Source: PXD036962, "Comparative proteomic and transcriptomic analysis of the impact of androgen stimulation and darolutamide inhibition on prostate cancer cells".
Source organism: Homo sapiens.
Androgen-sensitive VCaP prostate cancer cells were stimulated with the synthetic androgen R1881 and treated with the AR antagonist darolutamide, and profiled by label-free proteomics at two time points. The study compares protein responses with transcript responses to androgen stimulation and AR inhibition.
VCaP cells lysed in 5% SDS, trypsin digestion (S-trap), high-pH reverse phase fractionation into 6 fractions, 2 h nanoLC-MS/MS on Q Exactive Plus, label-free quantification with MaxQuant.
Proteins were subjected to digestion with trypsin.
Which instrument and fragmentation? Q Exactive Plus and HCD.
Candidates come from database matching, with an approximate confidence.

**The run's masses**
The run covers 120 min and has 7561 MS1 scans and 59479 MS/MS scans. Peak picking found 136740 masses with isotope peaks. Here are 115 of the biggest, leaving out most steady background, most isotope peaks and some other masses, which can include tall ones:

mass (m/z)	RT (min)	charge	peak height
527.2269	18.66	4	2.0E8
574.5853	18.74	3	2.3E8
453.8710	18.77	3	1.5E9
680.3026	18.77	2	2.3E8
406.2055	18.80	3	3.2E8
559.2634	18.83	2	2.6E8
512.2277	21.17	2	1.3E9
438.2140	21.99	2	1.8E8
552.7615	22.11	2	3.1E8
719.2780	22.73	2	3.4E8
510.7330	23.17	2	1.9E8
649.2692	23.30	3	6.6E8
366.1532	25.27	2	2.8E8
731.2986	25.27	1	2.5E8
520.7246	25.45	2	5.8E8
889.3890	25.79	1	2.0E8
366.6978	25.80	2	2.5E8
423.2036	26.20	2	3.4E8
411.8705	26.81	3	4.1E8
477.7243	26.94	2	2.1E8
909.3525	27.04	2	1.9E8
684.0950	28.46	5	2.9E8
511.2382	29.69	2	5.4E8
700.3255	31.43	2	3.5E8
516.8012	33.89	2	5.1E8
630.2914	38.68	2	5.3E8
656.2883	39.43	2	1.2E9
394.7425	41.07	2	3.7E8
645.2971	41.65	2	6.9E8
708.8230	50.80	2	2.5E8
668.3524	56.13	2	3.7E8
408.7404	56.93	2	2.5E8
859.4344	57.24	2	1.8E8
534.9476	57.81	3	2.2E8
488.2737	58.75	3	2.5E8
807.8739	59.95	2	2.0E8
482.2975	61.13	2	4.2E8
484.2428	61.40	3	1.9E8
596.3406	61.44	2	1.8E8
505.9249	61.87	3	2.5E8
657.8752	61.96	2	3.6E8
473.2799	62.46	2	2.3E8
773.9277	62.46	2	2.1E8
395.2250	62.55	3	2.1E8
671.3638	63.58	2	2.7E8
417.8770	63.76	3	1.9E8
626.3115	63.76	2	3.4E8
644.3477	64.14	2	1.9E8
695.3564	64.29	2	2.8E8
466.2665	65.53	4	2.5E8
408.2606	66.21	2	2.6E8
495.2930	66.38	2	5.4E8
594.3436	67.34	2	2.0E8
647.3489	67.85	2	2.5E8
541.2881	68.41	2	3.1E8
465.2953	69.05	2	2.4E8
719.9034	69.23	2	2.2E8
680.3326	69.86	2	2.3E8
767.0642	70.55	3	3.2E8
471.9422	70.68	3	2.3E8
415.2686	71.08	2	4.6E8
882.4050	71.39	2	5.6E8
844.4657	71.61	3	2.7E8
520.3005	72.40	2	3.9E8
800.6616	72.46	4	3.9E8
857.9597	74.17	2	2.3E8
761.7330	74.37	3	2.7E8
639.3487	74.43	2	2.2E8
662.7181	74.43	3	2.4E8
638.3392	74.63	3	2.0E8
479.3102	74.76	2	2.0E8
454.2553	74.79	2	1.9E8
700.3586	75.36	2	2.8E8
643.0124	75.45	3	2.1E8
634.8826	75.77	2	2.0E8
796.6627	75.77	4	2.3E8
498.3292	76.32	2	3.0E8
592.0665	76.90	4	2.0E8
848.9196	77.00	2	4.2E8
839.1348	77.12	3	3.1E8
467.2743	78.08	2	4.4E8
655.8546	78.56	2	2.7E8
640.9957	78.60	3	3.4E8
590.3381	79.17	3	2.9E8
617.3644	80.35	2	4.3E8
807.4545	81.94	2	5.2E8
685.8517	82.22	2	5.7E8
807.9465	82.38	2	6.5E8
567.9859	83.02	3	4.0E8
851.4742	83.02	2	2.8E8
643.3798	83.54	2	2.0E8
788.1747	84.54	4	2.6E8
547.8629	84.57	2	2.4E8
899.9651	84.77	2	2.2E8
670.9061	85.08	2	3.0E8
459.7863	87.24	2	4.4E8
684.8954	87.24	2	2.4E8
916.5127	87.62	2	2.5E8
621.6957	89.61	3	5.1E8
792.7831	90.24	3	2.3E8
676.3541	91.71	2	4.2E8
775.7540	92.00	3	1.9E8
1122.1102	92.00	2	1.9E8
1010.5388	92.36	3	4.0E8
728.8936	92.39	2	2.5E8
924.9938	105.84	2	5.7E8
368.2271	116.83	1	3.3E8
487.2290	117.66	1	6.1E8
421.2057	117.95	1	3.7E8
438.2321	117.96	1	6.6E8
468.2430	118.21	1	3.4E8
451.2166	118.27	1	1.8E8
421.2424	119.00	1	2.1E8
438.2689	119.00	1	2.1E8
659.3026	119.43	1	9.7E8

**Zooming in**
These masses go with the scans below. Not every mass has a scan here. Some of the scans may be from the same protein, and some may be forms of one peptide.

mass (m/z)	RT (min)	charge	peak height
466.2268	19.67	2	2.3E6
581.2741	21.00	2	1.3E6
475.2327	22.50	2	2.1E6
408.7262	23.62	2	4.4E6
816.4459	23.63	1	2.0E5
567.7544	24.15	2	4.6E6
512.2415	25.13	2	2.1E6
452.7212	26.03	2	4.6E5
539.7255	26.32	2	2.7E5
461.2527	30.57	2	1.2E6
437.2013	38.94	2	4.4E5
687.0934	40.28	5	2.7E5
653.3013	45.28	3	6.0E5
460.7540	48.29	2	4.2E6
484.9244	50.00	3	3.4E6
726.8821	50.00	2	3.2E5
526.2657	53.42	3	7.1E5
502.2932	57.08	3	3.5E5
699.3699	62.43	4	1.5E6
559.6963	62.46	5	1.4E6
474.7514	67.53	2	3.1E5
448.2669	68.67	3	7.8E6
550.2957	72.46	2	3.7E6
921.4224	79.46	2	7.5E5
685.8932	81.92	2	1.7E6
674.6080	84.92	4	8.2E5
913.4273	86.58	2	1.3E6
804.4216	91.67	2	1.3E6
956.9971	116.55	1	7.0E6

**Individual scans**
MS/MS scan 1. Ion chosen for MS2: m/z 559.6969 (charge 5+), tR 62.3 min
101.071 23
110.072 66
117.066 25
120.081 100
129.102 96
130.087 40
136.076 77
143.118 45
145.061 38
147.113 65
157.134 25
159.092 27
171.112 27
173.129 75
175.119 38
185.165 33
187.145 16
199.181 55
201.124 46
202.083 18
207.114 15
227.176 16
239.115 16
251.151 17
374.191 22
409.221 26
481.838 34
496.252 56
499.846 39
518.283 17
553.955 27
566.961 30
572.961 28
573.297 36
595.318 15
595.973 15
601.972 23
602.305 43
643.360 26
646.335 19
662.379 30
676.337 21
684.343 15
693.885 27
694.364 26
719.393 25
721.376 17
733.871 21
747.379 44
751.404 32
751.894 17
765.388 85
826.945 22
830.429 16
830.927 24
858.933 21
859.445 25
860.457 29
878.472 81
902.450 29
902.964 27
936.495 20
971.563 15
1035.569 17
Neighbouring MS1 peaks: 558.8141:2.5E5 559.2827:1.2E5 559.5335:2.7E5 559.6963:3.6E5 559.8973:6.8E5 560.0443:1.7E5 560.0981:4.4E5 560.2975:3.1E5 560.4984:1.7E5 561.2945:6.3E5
Top candidate: TVAHSPTALISGGTDTHLVFRPLM(ox)EK
Confidence: 99%
Source protein: U3 small nucleolar RNA-associated protein 4 homolog (UTP4, Q969X6)
Labelled peaks: y1 147.11; y7 936.50; y8 1035.57; y8++ 518.28; y10++ 643.36; y11++ 693.89; y12++ 751.40; y14++ 830.43; y14+++ 553.96; y15++ 858.93; y15+++ 572.96; y16++ 902.45; y16+++ 601.97; b2 201.12; b4 409.22; b5 496.25; b7 694.36; b8 765.39; b9 878.47; b21+++ 721.38; y1-H2O 129.10; y1-NH3 130.09; y8-CH4SO 971.56; y12-CH4SO++ 719.39; y15-CH4SO++ 826.95; b7-H2O 676.34; b8-H2O 747.38; b8-H2O++ 374.19; b9-H2O 860.46; a2 173.13; int SG-CO 117.07; int VA-CO 143.12; int SG 145.06; int VA 171.11; int LI-CO 199.18; int SGG 202.08; int LI 227.18; int TH 239.12; int HL 251.15; immonium H 110.07; immonium F 120.08; y15+++ 13C 573.30; y16+++ 13C 602.31; y14++ 13C 830.93

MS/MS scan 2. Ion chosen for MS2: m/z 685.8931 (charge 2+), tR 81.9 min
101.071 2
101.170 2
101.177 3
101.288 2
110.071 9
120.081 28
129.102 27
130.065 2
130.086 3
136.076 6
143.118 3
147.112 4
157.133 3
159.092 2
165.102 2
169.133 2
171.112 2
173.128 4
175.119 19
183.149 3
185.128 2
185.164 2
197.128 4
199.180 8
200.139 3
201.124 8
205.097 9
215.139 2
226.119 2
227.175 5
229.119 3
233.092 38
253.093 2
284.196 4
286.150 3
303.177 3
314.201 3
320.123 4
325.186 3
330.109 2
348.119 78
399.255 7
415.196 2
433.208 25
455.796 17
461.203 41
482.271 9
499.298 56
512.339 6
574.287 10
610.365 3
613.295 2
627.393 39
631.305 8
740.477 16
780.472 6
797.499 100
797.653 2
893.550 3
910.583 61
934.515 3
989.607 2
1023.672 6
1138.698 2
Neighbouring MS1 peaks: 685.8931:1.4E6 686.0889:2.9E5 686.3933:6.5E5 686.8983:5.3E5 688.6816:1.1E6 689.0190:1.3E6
Top candidate: (fo)-GFDILGIKPVQR
Confidence: 90%
Source protein: Arginine--tRNA ligase, cytoplasmic (RARS1, P54136)
Labelled peaks: y1 175.12; y2 303.18; y4 499.30; y5 627.39; y6 740.48; y7 797.50; y7++ 399.26; y8 910.58; y8++ 455.80; y9 1023.67; y9++ 512.34; y10 1138.70; b2 233.09; b3 348.12; b4 461.20; b5 574.29; b6 631.31; y2-NH3 286.15; y4-NH3 482.27; y5-NH3 610.37; y7-NH3 780.47; y8-NH3 893.55; b3-H2O 330.11; b6-H2O 613.30; a2 205.10; a3 320.12; a4 433.21; int LG-CO 143.12; int PV-CO 169.13; int LG 171.11; int PV 197.13; int IL-CO 199.18; int DI-CO 201.12; int IL 227.18; int DI 229.12; int ILG 284.20; int PVQ 325.19; immonium Q 101.07; immonium F 120.08

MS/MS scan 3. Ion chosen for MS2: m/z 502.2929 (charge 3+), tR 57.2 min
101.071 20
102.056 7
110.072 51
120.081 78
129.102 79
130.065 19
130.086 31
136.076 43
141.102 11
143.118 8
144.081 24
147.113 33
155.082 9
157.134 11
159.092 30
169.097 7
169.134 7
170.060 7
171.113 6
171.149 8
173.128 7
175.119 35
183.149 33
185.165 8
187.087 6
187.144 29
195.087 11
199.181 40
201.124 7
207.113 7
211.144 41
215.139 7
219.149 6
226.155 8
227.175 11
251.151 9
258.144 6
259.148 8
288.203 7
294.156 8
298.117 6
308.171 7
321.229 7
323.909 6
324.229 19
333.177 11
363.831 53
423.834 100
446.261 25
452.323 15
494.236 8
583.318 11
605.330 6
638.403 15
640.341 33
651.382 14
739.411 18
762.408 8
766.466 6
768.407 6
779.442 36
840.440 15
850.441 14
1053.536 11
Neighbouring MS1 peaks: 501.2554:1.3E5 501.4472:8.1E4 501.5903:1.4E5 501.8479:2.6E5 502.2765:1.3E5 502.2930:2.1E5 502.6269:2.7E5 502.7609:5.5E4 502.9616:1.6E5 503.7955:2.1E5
Top candidate: KPLLWQVGHLGEK
Confidence: 99%
Source protein: Fatty acid 2-hydroxylase (FA2H, Q7L5A8)
Labelled peaks: y1 147.11; y3 333.18; y4 446.26; y5 583.32; y6 640.34; y7 739.41; b2 226.16; b4 452.32; b5 638.40; b6 766.47; y1-H2O 129.10; y1-NH3 130.09; y2-H2O 258.14; y8-NH3 850.44; b3-H2O 321.23; int VGH 294.16; int GHL 308.17; int PLL 324.23; immonium Q 101.07; immonium E 102.06; immonium H 110.07; immonium W 159.09

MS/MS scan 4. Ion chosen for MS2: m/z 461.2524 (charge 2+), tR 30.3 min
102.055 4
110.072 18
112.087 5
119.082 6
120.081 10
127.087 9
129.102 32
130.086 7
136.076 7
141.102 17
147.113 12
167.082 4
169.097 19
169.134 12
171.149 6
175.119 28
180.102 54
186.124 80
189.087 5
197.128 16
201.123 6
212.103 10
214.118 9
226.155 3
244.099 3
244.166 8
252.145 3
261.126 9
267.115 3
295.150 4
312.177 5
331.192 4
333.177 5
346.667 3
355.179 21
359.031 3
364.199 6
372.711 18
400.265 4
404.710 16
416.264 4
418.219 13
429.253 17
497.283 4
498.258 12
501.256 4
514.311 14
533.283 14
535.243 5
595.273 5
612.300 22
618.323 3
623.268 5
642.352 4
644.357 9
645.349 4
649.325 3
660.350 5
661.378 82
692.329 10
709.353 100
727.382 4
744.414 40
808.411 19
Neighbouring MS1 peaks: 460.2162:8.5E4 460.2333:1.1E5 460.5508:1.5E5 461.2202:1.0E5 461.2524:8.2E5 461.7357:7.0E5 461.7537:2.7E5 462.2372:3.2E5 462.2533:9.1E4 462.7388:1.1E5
Top candidate: IM(ox)FNRPK
Confidence: 99%
Source protein: Enoyl-CoA delta isomerase 2 (ECI2, O75521)
Labelled peaks: y1 147.11; y2 244.17; y3 400.27; y4 514.31; y5 661.38; y5++ 331.19; y6 808.41; y6++ 404.71; b2 261.13; y1-H2O 129.10; y1-NH3 130.09; y2-H2O 226.16; y4-NH3 497.28; y5-NH3 644.36; y6-CH4SO 744.41; y6-CH4SO++ 372.71; b2-CH4SO 197.13; p-CH4SO++ 429.25; int FNR 418.22; immonium R-NH3 112.09; immonium F 120.08

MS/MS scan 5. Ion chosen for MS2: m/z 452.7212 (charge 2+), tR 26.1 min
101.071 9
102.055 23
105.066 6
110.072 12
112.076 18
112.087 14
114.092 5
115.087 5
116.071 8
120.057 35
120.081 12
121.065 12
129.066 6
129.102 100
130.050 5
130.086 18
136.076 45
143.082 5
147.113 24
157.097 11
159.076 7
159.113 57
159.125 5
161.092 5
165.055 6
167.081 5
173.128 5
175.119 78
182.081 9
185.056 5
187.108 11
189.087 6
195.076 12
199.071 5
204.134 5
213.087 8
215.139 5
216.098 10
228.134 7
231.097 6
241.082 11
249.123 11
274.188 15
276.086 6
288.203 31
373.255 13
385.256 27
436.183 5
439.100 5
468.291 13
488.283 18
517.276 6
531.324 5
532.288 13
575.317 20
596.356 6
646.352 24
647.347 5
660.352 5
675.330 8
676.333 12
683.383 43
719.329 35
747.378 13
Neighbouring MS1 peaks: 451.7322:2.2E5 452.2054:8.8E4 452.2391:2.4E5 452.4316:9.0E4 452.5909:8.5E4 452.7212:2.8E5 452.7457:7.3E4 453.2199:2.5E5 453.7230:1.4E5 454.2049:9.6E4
Top candidate: EEASDVVR
Confidence: 99%
Source protein: Enhancer of polycomb homolog 2 (EPC2, Q52LR7)
Labelled peaks: y1 175.12; y2 274.19; y3 373.26; y4 488.28; y5 575.32; y6 646.35; b2-H2O 241.08; a1 102.06; a2 231.10; immonium R-NH3 112.09

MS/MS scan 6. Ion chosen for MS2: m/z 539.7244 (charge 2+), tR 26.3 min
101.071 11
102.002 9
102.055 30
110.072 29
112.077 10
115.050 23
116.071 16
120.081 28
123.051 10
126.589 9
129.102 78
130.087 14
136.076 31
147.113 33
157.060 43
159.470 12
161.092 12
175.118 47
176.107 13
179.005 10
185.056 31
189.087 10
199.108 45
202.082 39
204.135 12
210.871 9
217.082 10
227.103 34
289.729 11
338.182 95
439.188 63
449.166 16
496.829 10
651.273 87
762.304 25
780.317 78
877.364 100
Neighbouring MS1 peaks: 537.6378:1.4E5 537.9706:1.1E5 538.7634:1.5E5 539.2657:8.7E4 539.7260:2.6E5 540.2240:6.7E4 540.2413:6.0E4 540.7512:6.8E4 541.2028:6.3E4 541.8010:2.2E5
Top candidate: SNPETD(-h2o)DYR
Confidence: 40%
Alternative assignments: SNPETDD(-h2o)YR (40%); SNPET(-h2o)DDYR (10%)
The peaks do not settle the modification site.
Source protein: Sec1 family domain-containing protein 1 (SCFD1, Q8WVM8)
Labelled peaks, assuming the first: y1 175.12; y2 338.18; y5 651.27; y6 780.32; y7 877.36; y7++ 439.19; b2 202.08; y6-H2O 762.30; b2-NH3 185.06; int PE-CO 199.11; int PE 227.10; immonium E 102.06; immonium Y 136.08

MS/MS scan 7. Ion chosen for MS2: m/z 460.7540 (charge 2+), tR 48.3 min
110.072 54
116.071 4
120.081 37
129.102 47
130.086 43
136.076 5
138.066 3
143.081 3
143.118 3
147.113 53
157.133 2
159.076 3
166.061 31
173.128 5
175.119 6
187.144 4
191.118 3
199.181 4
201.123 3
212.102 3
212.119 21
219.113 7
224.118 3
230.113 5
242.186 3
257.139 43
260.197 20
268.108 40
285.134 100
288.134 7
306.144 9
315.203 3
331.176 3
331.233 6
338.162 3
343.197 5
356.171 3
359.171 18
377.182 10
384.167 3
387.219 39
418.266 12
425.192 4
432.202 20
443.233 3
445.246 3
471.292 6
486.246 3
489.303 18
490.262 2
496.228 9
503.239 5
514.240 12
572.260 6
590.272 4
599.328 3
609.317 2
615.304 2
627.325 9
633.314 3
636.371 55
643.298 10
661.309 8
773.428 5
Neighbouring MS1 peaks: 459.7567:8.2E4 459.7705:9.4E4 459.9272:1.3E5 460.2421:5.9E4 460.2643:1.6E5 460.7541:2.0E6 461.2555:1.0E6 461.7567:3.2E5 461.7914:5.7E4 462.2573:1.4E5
Top candidate: FHFASALK
Confidence: 99%
Source protein: Endoplasmic reticulum transmembrane helix translocase (ATP13A1, Q9HD20)
Labelled peaks: y1 147.11; y2 260.20; y3 331.23; y4 418.27; y5 489.30; y6 636.37; y7 773.43; y7++ 387.22; b2 285.13; b3 432.20; b4 503.24; b5 590.27; b6 661.31; y1-H2O 129.10; y1-NH3 130.09; y2-H2O 242.19; y4-NH3++ 201.12; y5-H2O 471.29; b5-H2O 572.26; b6-H2O 643.30; a2 257.14; a6 633.31; int AS 159.08; int FA-CO 191.12; int ASA-H2O 212.10; int FA 219.11; int ASA 230.11; int FAS-H2O 288.13; int FAS 306.14; int ASAL 343.20; int HFA 356.17; int FASA 377.18; immonium H 110.07; immonium F 120.08

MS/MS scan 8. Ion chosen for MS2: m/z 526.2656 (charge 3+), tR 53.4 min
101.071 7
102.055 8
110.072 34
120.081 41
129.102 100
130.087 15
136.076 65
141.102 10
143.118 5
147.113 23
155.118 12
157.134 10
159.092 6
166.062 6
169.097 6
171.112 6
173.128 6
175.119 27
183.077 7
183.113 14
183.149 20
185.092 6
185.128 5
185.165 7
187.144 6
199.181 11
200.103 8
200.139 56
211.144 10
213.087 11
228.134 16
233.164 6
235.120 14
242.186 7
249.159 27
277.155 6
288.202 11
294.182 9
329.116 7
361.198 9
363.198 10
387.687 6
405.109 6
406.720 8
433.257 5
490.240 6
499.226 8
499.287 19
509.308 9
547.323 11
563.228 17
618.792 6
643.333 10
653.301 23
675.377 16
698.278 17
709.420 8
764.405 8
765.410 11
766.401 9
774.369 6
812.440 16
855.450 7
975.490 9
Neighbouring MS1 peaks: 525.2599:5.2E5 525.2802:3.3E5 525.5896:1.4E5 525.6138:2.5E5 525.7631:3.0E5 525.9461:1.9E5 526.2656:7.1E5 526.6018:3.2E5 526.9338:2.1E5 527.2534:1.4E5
Top candidate: NLLNM(ox)YHQALSTR
Confidence: 90%
Source protein: Exocyst complex component 3 (EXOC3, O60645)
Labelled peaks: y1 175.12; y3 363.20; y5 547.32; y6 675.38; y7 812.44; y7++ 406.72; y8 975.49; y10++ 618.79; b2 228.13; a2 200.14; immonium Q 101.07; immonium H 110.07; immonium Y 136.08

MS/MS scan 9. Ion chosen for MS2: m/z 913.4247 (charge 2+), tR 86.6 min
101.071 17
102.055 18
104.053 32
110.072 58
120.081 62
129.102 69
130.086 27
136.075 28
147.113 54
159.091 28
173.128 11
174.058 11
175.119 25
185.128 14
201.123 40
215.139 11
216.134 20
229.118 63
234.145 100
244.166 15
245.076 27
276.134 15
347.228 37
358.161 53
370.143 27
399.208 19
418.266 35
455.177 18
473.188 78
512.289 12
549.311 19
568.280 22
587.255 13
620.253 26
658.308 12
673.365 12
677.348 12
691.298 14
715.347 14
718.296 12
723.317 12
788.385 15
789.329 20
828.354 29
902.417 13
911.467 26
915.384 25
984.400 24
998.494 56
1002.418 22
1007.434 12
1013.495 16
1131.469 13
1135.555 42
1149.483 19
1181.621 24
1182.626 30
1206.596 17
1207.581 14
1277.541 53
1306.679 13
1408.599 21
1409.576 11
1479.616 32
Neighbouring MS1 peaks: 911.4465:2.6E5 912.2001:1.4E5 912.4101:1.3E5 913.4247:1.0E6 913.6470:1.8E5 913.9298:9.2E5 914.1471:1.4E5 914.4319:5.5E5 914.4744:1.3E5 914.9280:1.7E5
Top candidate: (fo)-SIEDFAHSSFQMALSK
Confidence: 70%
Alternative assignments: S(fo)IEDFAHSSFQMALSK (5%)
The peaks do not settle the modification site.
Source protein: Isocitrate dehydrogenase [NADP] cytoplasmic (IDH1, O75874), if the peptide is right
Labelled peaks, assuming the first: y1 147.11; y2 234.15; y3 347.23; y4 418.27; y5 549.31; y8 911.47; y9 998.49; y10 1135.56; y10++ 568.28; y11 1206.60; b2 229.12; b3 358.16; b4 473.19; b5 620.25; b6 691.30; b7 828.35; b8 915.38; b9 1002.42; b10 1149.48; b11 1277.54; b12 1408.60; b13 1479.62; y1-H2O 129.10; y1-NH3 130.09; y2-H2O 216.13; b4-H2O 455.18; b9-H2O 984.40; b10-H2O 1131.47; a2 201.12; int AL 185.13; int ED 245.08; int FQ 276.13; immonium Q 101.07; immonium E 102.06; immonium M 104.05; immonium H 110.07; immonium F 120.08

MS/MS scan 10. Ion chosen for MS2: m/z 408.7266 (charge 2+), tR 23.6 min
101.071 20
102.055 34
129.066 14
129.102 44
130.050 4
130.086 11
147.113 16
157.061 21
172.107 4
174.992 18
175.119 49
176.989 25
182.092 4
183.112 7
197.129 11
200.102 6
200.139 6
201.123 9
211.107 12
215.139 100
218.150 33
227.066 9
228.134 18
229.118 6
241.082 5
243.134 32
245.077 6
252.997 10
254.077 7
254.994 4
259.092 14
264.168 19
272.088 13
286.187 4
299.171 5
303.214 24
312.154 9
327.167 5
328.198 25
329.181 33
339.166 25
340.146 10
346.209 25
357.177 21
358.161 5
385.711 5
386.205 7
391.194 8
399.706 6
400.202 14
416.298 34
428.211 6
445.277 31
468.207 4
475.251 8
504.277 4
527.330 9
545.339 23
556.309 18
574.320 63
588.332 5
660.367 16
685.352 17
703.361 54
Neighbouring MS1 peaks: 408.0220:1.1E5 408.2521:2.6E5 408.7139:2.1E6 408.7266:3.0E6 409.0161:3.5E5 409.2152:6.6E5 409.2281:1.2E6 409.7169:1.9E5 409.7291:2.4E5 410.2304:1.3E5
Top candidate: LEEVQAK
Confidence: 99%
Source protein: N-acetylgalactosamine kinase (GALK2, Q01415)
Labelled peaks: y1 147.11; y2 218.15; y3 346.21; y4 445.28; y5 574.32; y6 703.36; b2 243.13; y1-H2O 129.10; y1-NH3 130.09; y2-H2O 200.14; y2-NH3 201.12; y3-H2O 328.20; y3-NH3 329.18; y5-H2O 556.31; y6-H2O 685.35; a2 215.14; int VQA 299.17; int EVQ-H2O 339.17; int EVQ 357.18; int EEV 358.16; int EVQA 428.21; immonium Q 101.07; immonium E 102.06

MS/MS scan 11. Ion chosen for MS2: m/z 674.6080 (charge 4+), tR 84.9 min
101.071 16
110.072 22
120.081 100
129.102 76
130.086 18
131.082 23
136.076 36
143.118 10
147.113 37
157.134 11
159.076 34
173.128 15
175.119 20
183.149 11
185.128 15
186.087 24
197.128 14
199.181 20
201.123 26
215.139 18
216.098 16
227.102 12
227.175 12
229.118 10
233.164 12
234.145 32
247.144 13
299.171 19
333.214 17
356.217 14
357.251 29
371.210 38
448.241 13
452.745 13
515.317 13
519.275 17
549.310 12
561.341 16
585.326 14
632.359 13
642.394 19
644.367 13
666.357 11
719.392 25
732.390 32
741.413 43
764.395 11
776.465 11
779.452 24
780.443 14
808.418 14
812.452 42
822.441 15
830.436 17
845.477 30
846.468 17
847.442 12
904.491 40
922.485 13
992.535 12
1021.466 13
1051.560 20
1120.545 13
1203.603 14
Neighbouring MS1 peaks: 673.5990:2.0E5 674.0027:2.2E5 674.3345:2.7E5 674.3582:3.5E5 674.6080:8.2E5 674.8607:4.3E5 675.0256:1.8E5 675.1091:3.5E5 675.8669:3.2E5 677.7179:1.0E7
Top candidate: TGLSQLHNALNDVKDIQQSLADVSK picked at isotope +1
Confidence: 98%
Source protein: Exocyst complex component 3 (EXOC3, O60645)
Labelled peaks: y1 147.11; y2 234.15; y3 333.21; y4 448.24; y5 519.28; y6 632.36; y7 719.39; y8 847.44; y11 1203.60; y12++ 666.36; y15++ 830.44; y22+++ 808.42; b2 159.08; b9 922.49; y1-H2O 129.10; y1-NH3 130.09; y14-H2O++ 764.40; a2 131.08; int NAL 299.17; immonium Q 101.07; immonium H 110.07

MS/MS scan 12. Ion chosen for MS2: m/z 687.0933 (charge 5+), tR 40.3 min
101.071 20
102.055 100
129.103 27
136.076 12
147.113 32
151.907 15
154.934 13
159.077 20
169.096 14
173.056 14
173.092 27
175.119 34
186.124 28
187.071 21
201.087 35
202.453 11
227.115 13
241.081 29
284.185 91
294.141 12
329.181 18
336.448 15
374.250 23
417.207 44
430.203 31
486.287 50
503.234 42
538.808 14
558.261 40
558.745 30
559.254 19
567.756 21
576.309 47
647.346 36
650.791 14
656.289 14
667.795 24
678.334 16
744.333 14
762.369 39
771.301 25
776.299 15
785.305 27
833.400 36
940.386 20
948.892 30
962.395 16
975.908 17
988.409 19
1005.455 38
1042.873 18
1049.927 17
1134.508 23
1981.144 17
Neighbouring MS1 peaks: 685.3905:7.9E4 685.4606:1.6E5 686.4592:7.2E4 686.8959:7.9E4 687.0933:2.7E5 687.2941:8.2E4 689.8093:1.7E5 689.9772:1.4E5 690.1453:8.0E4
Top candidate: SRGEQEGDEEEEGHIVDAEAEEGDADASDAKR picked at isotope +1
Confidence: 90%
Source protein: DNA-directed RNA polymerase I subunit RPA1 (POLR1A, O95602)
Labelled peaks: y1 175.12; y3 374.25; y5 576.31; y6 647.35; y7 762.37; y8 833.40; y8++ 417.21; y10 1005.46; y10++ 503.23; y11 1134.51; y11++ 567.76; y13++ 667.80; b4 430.20; b5 558.26; b7 744.33; b9 988.41; b14++ 785.31; b17++ 948.89; y11-H2O++ 558.75; b2-NH3 227.12; b14-H2O++ 776.30; b17-NH3++ 940.39; b18-NH3++ 975.91; int AS 159.08; int GD 173.06; int AE-CO 173.09; int GE 187.07; int AE 201.09; immonium Q 101.07; immonium E 102.06

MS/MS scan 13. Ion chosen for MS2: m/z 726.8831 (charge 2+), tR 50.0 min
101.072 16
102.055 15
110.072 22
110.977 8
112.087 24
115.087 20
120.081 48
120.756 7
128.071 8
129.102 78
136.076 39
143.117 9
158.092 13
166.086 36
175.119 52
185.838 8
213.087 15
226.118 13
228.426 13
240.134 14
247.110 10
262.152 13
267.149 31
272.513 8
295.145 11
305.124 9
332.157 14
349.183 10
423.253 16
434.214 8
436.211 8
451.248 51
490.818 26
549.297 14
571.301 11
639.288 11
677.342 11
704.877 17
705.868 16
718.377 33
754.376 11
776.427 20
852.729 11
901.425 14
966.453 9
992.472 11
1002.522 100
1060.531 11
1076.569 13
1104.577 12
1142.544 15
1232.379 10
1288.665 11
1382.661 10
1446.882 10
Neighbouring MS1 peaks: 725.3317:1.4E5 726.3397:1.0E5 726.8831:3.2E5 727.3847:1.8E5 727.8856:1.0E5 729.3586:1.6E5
Top candidate: FFRPENITVSSR
Confidence: 99%
Source protein: Trafficking protein particle complex subunit 8 (TRAPPC8, Q9Y2L5)
Labelled peaks: y1 175.12; y2 262.15; y3 349.18; y5 549.30; y7 776.43; y9 1002.52; b2 295.15; b3 451.25; b5 677.34; b9 1104.58; y1-NH3 158.09; y3-NH3 332.16; y10-NH3++ 571.30; y11-NH3 1288.67; b3-NH3 434.21; a2 267.15; a3 423.25; p-NH3++ 718.38; immonium E 102.06; immonium R-NH3 112.09; immonium F 120.08

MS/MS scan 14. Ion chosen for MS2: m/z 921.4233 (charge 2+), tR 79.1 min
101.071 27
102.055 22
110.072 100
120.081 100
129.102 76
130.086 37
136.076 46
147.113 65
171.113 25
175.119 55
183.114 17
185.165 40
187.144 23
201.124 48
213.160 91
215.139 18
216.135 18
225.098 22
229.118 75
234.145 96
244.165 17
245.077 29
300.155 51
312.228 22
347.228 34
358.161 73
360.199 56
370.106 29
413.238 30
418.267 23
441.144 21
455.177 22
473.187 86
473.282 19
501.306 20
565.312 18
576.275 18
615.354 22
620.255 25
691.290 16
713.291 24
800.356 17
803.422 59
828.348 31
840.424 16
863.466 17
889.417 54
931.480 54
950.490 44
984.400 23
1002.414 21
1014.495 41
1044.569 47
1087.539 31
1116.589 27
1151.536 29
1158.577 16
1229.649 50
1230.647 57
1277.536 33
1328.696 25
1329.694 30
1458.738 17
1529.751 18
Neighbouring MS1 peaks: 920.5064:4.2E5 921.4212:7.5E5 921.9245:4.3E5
Top candidate: (fo)-SIEDFAHSSFQM(ox)ALSK
Confidence: 80%
Source protein: Isocitrate dehydrogenase [NADP] cytoplasmic (IDH1, O75874), if the peptide is right
Labelled peaks: y1 147.11; y2 234.15; y3 347.23; y4 418.27; y7 840.42; y9 1014.50; y10 1151.54; y10++ 576.28; b2 229.12; b3 358.16; b4 473.19; b5 620.26; b6 691.29; b7 828.35; b9 1002.41; b11 1277.54; y1-H2O 129.10; y1-NH3 130.09; y2-H2O 216.14; y5-CH4SO 501.31; y8-CH4SO 863.47; y9-CH4SO 950.49; b4-H2O 455.18; b9-H2O 984.40; a2 201.12; a7 800.36; p-CH4SO++ 889.42; int HS 225.10; int ED 245.08; immonium Q 101.07; immonium E 102.06; immonium H 110.07; immonium F 120.08

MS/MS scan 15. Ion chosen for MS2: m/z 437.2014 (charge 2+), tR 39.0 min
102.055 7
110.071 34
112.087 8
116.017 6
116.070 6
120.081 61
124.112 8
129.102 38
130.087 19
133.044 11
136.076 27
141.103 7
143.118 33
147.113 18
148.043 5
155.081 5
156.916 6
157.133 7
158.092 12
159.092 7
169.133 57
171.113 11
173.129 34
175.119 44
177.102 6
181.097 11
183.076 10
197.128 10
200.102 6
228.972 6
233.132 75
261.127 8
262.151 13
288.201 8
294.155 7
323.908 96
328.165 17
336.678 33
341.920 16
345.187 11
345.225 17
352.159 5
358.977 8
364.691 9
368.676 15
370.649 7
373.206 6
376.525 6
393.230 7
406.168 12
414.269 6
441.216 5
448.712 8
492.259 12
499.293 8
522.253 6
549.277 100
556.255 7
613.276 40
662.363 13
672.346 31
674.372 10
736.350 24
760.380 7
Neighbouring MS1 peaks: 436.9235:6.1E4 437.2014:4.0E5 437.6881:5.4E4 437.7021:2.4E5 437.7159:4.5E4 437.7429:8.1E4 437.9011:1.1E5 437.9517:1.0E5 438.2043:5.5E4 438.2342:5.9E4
Top candidate: M(ox)LGFM(ox)SR
Confidence: 99%
Source protein: Cytochrome P450 2U1 (CYP2U1, Q7Z449)
Labelled peaks: y1 175.12; y2 262.15; y4 556.26; y5 613.28; b2 261.13; y1-NH3 158.09; y3-CH4SO 345.19; y4-CH4SO 492.26; y5-CH4SO 549.28; y6-CH4SO 662.36; b2-CH4SO 197.13; a2 233.13; immonium R-NH3 112.09; immonium F 120.08

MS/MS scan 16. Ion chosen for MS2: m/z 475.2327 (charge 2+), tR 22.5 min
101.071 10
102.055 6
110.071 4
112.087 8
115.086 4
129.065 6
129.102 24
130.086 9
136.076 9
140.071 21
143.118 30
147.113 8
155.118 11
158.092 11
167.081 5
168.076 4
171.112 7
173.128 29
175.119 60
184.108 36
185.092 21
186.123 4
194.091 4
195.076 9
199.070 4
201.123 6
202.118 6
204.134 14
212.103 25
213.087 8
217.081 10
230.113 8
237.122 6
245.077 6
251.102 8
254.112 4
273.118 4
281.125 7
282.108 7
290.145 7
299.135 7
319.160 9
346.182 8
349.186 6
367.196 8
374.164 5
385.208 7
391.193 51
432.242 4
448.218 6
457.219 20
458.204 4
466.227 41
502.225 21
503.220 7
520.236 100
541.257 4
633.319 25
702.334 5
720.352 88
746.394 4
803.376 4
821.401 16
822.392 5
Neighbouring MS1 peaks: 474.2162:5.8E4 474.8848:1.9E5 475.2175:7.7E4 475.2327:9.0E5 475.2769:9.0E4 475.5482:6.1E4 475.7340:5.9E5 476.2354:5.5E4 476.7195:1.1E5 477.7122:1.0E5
Top candidate: QTSIETDR
Confidence: 99%
Source protein: Rab5 GDP/GTP exchange factor (RABGEF1, Q9UJ41)
Labelled peaks: y1 175.12; y2 290.15; y3 391.19; y4 520.24; y5 633.32; y6 720.35; y7 821.40; b2 230.11; y1-NH3 158.09; y2-NH3 273.12; y3-NH3 374.16; y4-H2O 502.23; y6-H2O 702.33; b2-H2O 212.10; b2-NH3 213.09; b3-H2O 299.14; b5-H2O 541.26; a1 101.07; a2 202.12; p-H2O++ 466.23; int SI-CO 173.13; int TD-H2O 199.07; int SI 201.12; int TD 217.08; immonium E 102.06; immonium R-NH3 112.09

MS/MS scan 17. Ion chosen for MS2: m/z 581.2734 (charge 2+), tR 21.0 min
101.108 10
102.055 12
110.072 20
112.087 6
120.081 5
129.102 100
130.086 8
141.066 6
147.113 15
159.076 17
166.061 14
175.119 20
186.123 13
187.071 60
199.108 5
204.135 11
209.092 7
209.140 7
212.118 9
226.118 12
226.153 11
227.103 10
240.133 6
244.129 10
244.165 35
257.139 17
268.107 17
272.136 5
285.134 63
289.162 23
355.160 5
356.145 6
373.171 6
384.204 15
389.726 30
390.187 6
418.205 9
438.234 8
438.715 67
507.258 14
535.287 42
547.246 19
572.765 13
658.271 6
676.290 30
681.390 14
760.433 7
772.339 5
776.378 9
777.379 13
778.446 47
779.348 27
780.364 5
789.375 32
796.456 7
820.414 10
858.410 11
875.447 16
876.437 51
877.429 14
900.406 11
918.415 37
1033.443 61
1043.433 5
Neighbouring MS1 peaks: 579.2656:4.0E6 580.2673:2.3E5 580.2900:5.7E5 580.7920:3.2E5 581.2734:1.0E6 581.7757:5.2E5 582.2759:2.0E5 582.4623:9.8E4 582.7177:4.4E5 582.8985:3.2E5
Top candidate: KDELEEENR
Confidence: 99%
Source protein: Sorting nexin-29 (SNX29, Q8TEQ0)
Labelled peaks: y1 175.12; y2 289.16; y3 418.21; y4 547.25; y5 676.29; y6 789.38; y7 918.42; y8 1033.44; b2 244.13; b3 373.17; y2-NH3 272.14; y7-H2O 900.41; b2-H2O 226.12; b2-NH3 227.10; b3-H2O 355.16; b3-NH3 356.15; a1 101.11; immonium E 102.06; immonium R-NH3 112.09

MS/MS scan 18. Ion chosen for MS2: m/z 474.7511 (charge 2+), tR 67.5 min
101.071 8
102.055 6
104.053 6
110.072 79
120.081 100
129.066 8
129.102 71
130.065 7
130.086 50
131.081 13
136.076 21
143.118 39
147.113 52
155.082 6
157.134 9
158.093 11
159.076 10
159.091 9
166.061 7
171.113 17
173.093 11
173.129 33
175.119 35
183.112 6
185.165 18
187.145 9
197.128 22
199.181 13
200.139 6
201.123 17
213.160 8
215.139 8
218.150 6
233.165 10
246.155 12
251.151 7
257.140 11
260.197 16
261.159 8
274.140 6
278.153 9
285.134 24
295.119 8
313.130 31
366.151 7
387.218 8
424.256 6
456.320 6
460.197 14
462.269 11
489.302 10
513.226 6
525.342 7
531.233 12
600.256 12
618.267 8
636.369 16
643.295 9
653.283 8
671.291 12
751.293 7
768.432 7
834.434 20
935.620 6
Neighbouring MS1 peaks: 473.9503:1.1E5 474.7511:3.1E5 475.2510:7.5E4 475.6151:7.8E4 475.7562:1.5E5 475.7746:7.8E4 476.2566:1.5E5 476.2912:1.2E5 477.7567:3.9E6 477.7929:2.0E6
Against scan 7, the neutral mass is about 27.99 Da heavier. Recurring here: scan 7's y1, y2, y5, y6 and y7++. Shifted by that mass: scan 7's b2 to 313.13, b3 to 460.20, b4 to 531.23, b5 to 618.27.
Top candidate: (fo)-FHFASALK
Confidence: 90%
Source protein: Endoplasmic reticulum transmembrane helix translocase (ATP13A1, Q9HD20)
Labelled peaks: y1 147.11; y2 260.20; y5 489.30; y6 636.37; y7++ 387.22; b2 313.13; b3 460.20; b4 531.23; b5 618.27; y1-H2O 129.10; y1-NH3 130.09; y4-NH3++ 201.12; b2-H2O 295.12; b4-H2O 513.23; b5-H2O 600.26; b6-H2O 671.29; a2 285.13; int AS-CO 131.08; int AS 159.08; immonium H 110.07; immonium F 120.08

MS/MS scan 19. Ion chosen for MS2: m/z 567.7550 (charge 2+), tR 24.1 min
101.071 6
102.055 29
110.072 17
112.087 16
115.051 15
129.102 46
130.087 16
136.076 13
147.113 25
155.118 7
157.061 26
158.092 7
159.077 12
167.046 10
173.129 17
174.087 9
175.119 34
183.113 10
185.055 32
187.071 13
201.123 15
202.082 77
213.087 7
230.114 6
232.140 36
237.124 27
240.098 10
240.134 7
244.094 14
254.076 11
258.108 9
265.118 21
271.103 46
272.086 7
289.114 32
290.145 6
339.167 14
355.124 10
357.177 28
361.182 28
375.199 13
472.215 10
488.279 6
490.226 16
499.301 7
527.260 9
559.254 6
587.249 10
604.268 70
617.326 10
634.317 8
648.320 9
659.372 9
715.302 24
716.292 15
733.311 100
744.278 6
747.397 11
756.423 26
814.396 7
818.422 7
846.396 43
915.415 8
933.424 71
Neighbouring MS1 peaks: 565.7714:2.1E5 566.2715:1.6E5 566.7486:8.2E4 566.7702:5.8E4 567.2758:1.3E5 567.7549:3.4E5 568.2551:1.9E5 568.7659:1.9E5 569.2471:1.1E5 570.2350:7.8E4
Top candidate: SNSLENEEGR
Confidence: 99%
Source protein: Trafficking protein particle complex subunit 8 (TRAPPC8, Q9Y2L5)
Labelled peaks: y1 175.12; y2 232.14; y3 361.18; y4 490.23; y5 604.27; y6 733.31; y7 846.40; y8 933.42; b2 202.08; b3 289.11; y1-NH3 158.09; y4-H2O 472.22; y6-H2O 715.30; y8-H2O 915.42; b2-NH3 185.06; b3-H2O 271.10; b3-NH3 272.09; a2 174.09; int EG-CO 159.08; int SL-CO 173.13; int SL-H2O 183.11; int EG 187.07; int SL 201.12; int EN 244.09; int LEN-H2O 339.17; int LEN 357.18; immonium E 102.06; immonium R-NH3 112.09

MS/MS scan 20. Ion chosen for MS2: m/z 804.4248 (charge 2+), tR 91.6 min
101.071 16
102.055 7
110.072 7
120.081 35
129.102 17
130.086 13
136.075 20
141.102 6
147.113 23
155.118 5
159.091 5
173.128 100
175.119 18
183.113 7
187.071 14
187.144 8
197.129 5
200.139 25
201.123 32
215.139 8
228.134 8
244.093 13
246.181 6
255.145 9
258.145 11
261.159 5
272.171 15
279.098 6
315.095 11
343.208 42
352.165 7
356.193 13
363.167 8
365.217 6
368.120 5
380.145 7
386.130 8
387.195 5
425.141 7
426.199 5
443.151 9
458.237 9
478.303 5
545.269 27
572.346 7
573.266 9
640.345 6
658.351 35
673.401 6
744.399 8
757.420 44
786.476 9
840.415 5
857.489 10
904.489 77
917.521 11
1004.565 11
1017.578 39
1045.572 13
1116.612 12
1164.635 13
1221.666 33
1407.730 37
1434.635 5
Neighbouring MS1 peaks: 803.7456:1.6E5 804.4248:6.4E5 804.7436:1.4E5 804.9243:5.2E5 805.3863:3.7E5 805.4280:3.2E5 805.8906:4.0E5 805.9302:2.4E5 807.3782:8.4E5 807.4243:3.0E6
Top candidate: TVGEGFLFVLSDAPR
Confidence: 99%
Source protein: Ubiquitin carboxyl-terminal hydrolase 54 (USP54, Q70EL1)
Labelled peaks: y1 175.12; y2 272.17; y3 343.21; y4 458.24; y5 545.27; y6 658.35; y7 757.42; y8 904.49; y9 1017.58; y10 1164.64; y11 1221.67; y13 1407.73; b2 201.12; b3 258.15; y2-NH3 255.15; y6-H2O 640.35; b2-H2O 183.11; b5-H2O 426.20; b6-H2O 573.27; b10-H2O 1045.57; a2 173.13; int GE 187.07; int GEG 244.09; int FL 261.16; immonium E 102.06; immonium F 120.08

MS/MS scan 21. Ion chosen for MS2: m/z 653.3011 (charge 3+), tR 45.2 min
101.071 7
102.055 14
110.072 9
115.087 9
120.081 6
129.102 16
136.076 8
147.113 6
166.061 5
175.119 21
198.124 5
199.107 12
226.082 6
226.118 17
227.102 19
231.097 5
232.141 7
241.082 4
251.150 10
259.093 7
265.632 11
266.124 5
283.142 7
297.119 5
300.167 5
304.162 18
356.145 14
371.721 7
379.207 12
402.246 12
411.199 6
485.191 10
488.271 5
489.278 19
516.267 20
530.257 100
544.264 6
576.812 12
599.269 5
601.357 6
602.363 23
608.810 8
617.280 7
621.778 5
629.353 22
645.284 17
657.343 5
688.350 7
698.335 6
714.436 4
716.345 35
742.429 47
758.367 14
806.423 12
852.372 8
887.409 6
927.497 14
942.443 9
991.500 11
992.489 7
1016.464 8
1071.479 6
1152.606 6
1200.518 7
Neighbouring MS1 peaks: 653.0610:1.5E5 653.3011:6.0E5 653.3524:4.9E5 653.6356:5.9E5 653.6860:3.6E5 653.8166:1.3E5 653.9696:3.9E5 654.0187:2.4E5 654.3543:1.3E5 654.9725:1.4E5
Top candidate: KTEEEVPEEELDPEER
Confidence: 99%
Source protein: AT-rich interactive domain-containing protein 4A (ARID4A, P29374)
Labelled peaks: y1 175.12; y2 304.16; y4 530.26; y4++ 265.63; y5 645.28; y6 758.37; y7 887.41; y10++ 621.78; b5 617.28; b6 716.35; b8 942.44; b9 1071.48; b10 1200.52; b5-H2O 599.27; b6-H2O 698.34; a6 688.35; int PEE 356.15; int PEEE 485.19; immonium E 102.06

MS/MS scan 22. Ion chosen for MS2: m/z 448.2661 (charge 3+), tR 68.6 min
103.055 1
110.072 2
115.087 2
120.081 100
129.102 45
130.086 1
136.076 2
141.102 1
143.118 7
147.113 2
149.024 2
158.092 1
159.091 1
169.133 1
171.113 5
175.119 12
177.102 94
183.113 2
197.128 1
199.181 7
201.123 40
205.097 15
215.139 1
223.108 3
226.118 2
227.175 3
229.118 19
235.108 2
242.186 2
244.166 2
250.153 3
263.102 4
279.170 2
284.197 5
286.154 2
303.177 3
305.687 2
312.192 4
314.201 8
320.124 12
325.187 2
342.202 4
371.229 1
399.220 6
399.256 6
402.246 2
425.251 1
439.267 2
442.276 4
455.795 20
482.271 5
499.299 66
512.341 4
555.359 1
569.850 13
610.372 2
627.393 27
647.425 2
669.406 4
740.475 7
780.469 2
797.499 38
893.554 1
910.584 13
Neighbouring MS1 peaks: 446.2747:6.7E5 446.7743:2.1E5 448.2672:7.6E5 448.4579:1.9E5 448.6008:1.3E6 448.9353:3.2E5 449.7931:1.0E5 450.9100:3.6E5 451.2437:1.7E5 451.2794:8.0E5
Compared with scan 2, this peptide measures about 28.00 Da lighter. Shared peaks include scan 2's y4, y5, y6, y7, y7++, y8, y8++ and y9++. Shifted by that mass: scan 2's b2 to 205.10, b3 to 320.12.
Top candidate: GFDILGIKPVQR
Confidence: 99%
Source protein: Arginine--tRNA ligase, cytoplasmic (RARS1, P54136)
Labelled peaks: y1 175.12; y2 303.18; y3 402.25; y4 499.30; y4++ 250.15; y5 627.39; y5++ 314.20; y6 740.48; y7 797.50; y7++ 399.26; y8 910.58; y8++ 455.80; y9++ 512.34; y10++ 569.85; b2 205.10; b3 320.12; y1-NH3 158.09; y2-NH3 286.15; y4-NH3 482.27; y5-NH3 610.37; y5-NH3++ 305.69; y7-NH3 780.47; y8-NH3 893.55; a2 177.10; int LG-CO 143.12; int PV-CO 169.13; int LG 171.11; int PV 197.13; int IL-CO 199.18; int DI-CO 201.12; int IL 227.18; int DI 229.12; int FD-CO 235.11; int IK 242.19; int FD 263.10; int ILG 284.20; int PVQ 325.19; int DIL 342.20; immonium F 120.08

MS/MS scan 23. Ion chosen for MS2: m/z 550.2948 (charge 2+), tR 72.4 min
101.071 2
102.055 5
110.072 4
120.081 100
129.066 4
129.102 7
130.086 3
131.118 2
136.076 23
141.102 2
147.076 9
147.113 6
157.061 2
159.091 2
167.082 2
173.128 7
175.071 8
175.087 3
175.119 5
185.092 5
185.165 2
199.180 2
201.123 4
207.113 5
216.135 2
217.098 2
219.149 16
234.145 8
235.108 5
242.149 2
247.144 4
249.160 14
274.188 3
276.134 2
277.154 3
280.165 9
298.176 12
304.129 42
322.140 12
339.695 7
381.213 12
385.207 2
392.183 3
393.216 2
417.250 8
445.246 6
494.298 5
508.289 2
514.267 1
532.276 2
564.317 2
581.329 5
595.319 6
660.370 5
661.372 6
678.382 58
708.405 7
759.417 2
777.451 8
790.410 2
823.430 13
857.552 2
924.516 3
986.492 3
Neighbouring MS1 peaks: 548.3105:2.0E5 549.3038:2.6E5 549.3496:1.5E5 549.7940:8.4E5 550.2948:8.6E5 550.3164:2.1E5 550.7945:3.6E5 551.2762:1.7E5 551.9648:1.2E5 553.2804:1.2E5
Top candidate: SSFVPSLFSK picked at isotope +1
Confidence: 90%
Labelled peaks: y1 147.11; y2 234.15; y3 381.21; y4 494.30; y5 581.33; y6 678.38; y6++ 339.70; y7 777.45; y8 924.52; b2 175.07; b3 322.14; y1-H2O 129.10; y1-NH3 130.09; y2-H2O 216.14; y6-H2O 660.37; b2-H2O 157.06; b3-H2O 304.13; a2 147.08; int PS-H2O 167.08; int SL-CO 173.13; int PS 185.09; int SL 201.12; int SF-CO 207.11; int SF-H2O 217.10; int FV-CO 219.15; int SF 235.11; int FV 247.14; int PSL-H2O 280.17; int PSL 298.18; int PSLF 445.25; int PSLFS 532.28; immonium F 120.08; y6-H2O 13C 661.37

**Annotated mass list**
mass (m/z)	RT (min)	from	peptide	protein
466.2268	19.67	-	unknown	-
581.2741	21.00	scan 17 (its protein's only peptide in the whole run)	KDELEEENR	SNX29 (rests on one peptide)
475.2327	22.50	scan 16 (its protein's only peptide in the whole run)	QTSIETDR	RABGEF1 (rests on one peptide)
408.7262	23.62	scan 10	LEEVQAK	GALK2
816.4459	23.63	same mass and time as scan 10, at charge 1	LEEVQAK	GALK2
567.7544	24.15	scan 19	SNSLENEEGR	TRAPPC8
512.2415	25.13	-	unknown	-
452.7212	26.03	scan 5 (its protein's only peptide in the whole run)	EEASDVVR	EPC2 (rests on one peptide)
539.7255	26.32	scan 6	SNPETD(-h2o)DYR (site uncertain)	SCFD1
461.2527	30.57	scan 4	IM(ox)FNRPK	ECI2
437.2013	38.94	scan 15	M(ox)LGFM(ox)SR	CYP2U1
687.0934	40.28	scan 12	SRGEQEGDEEEEGHIVDAEAEEGDADASDAKR picked at isotope +1	POLR1A
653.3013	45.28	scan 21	KTEEEVPEEELDPEER	ARID4A
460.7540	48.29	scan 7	FHFASALK	ATP13A1
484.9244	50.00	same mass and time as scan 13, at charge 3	FFRPENITVSSR	TRAPPC8
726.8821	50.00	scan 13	FFRPENITVSSR	TRAPPC8
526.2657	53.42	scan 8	NLLNM(ox)YHQALSTR	EXOC3
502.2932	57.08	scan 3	KPLLWQVGHLGEK	FA2H
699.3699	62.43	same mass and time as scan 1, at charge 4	TVAHSPTALISGGTDTHLVFRPLM(ox)EK	UTP4
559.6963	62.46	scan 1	TVAHSPTALISGGTDTHLVFRPLM(ox)EK	UTP4
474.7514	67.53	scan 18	(fo)-FHFASALK	ATP13A1
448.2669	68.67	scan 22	GFDILGIKPVQR	RARS1
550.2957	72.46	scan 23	SSFVPSLFSK picked at isotope +1	-
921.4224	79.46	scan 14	(fo)-SIEDFAHSSFQM(ox)ALSK (uncertain)	IDH1, if the peptide is right
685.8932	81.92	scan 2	(fo)-GFDILGIKPVQR	RARS1
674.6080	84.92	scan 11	TGLSQLHNALNDVKDIQQSLADVSK picked at isotope +1	EXOC3
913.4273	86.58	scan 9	(fo)-SIEDFAHSSFQMALSK (uncertain)	IDH1, if the peptide is right
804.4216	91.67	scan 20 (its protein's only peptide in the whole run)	TVGEGFLFVLSDAPR	USP54 (rests on one peptide)
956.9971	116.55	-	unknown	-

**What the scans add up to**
- Scans 8 and 11: 2 peptides of Exocyst complex component 3 (EXOC3, O60645). These scans cover residues 60-84 and 310-322 of its 745 residues.
- Scans 13 and 19: 2 peptides of Trafficking protein particle complex subunit 8 (TRAPPC8, Q9Y2L5). These scans cover residues 1088-1097 and 1289-1300 of its 1435 residues.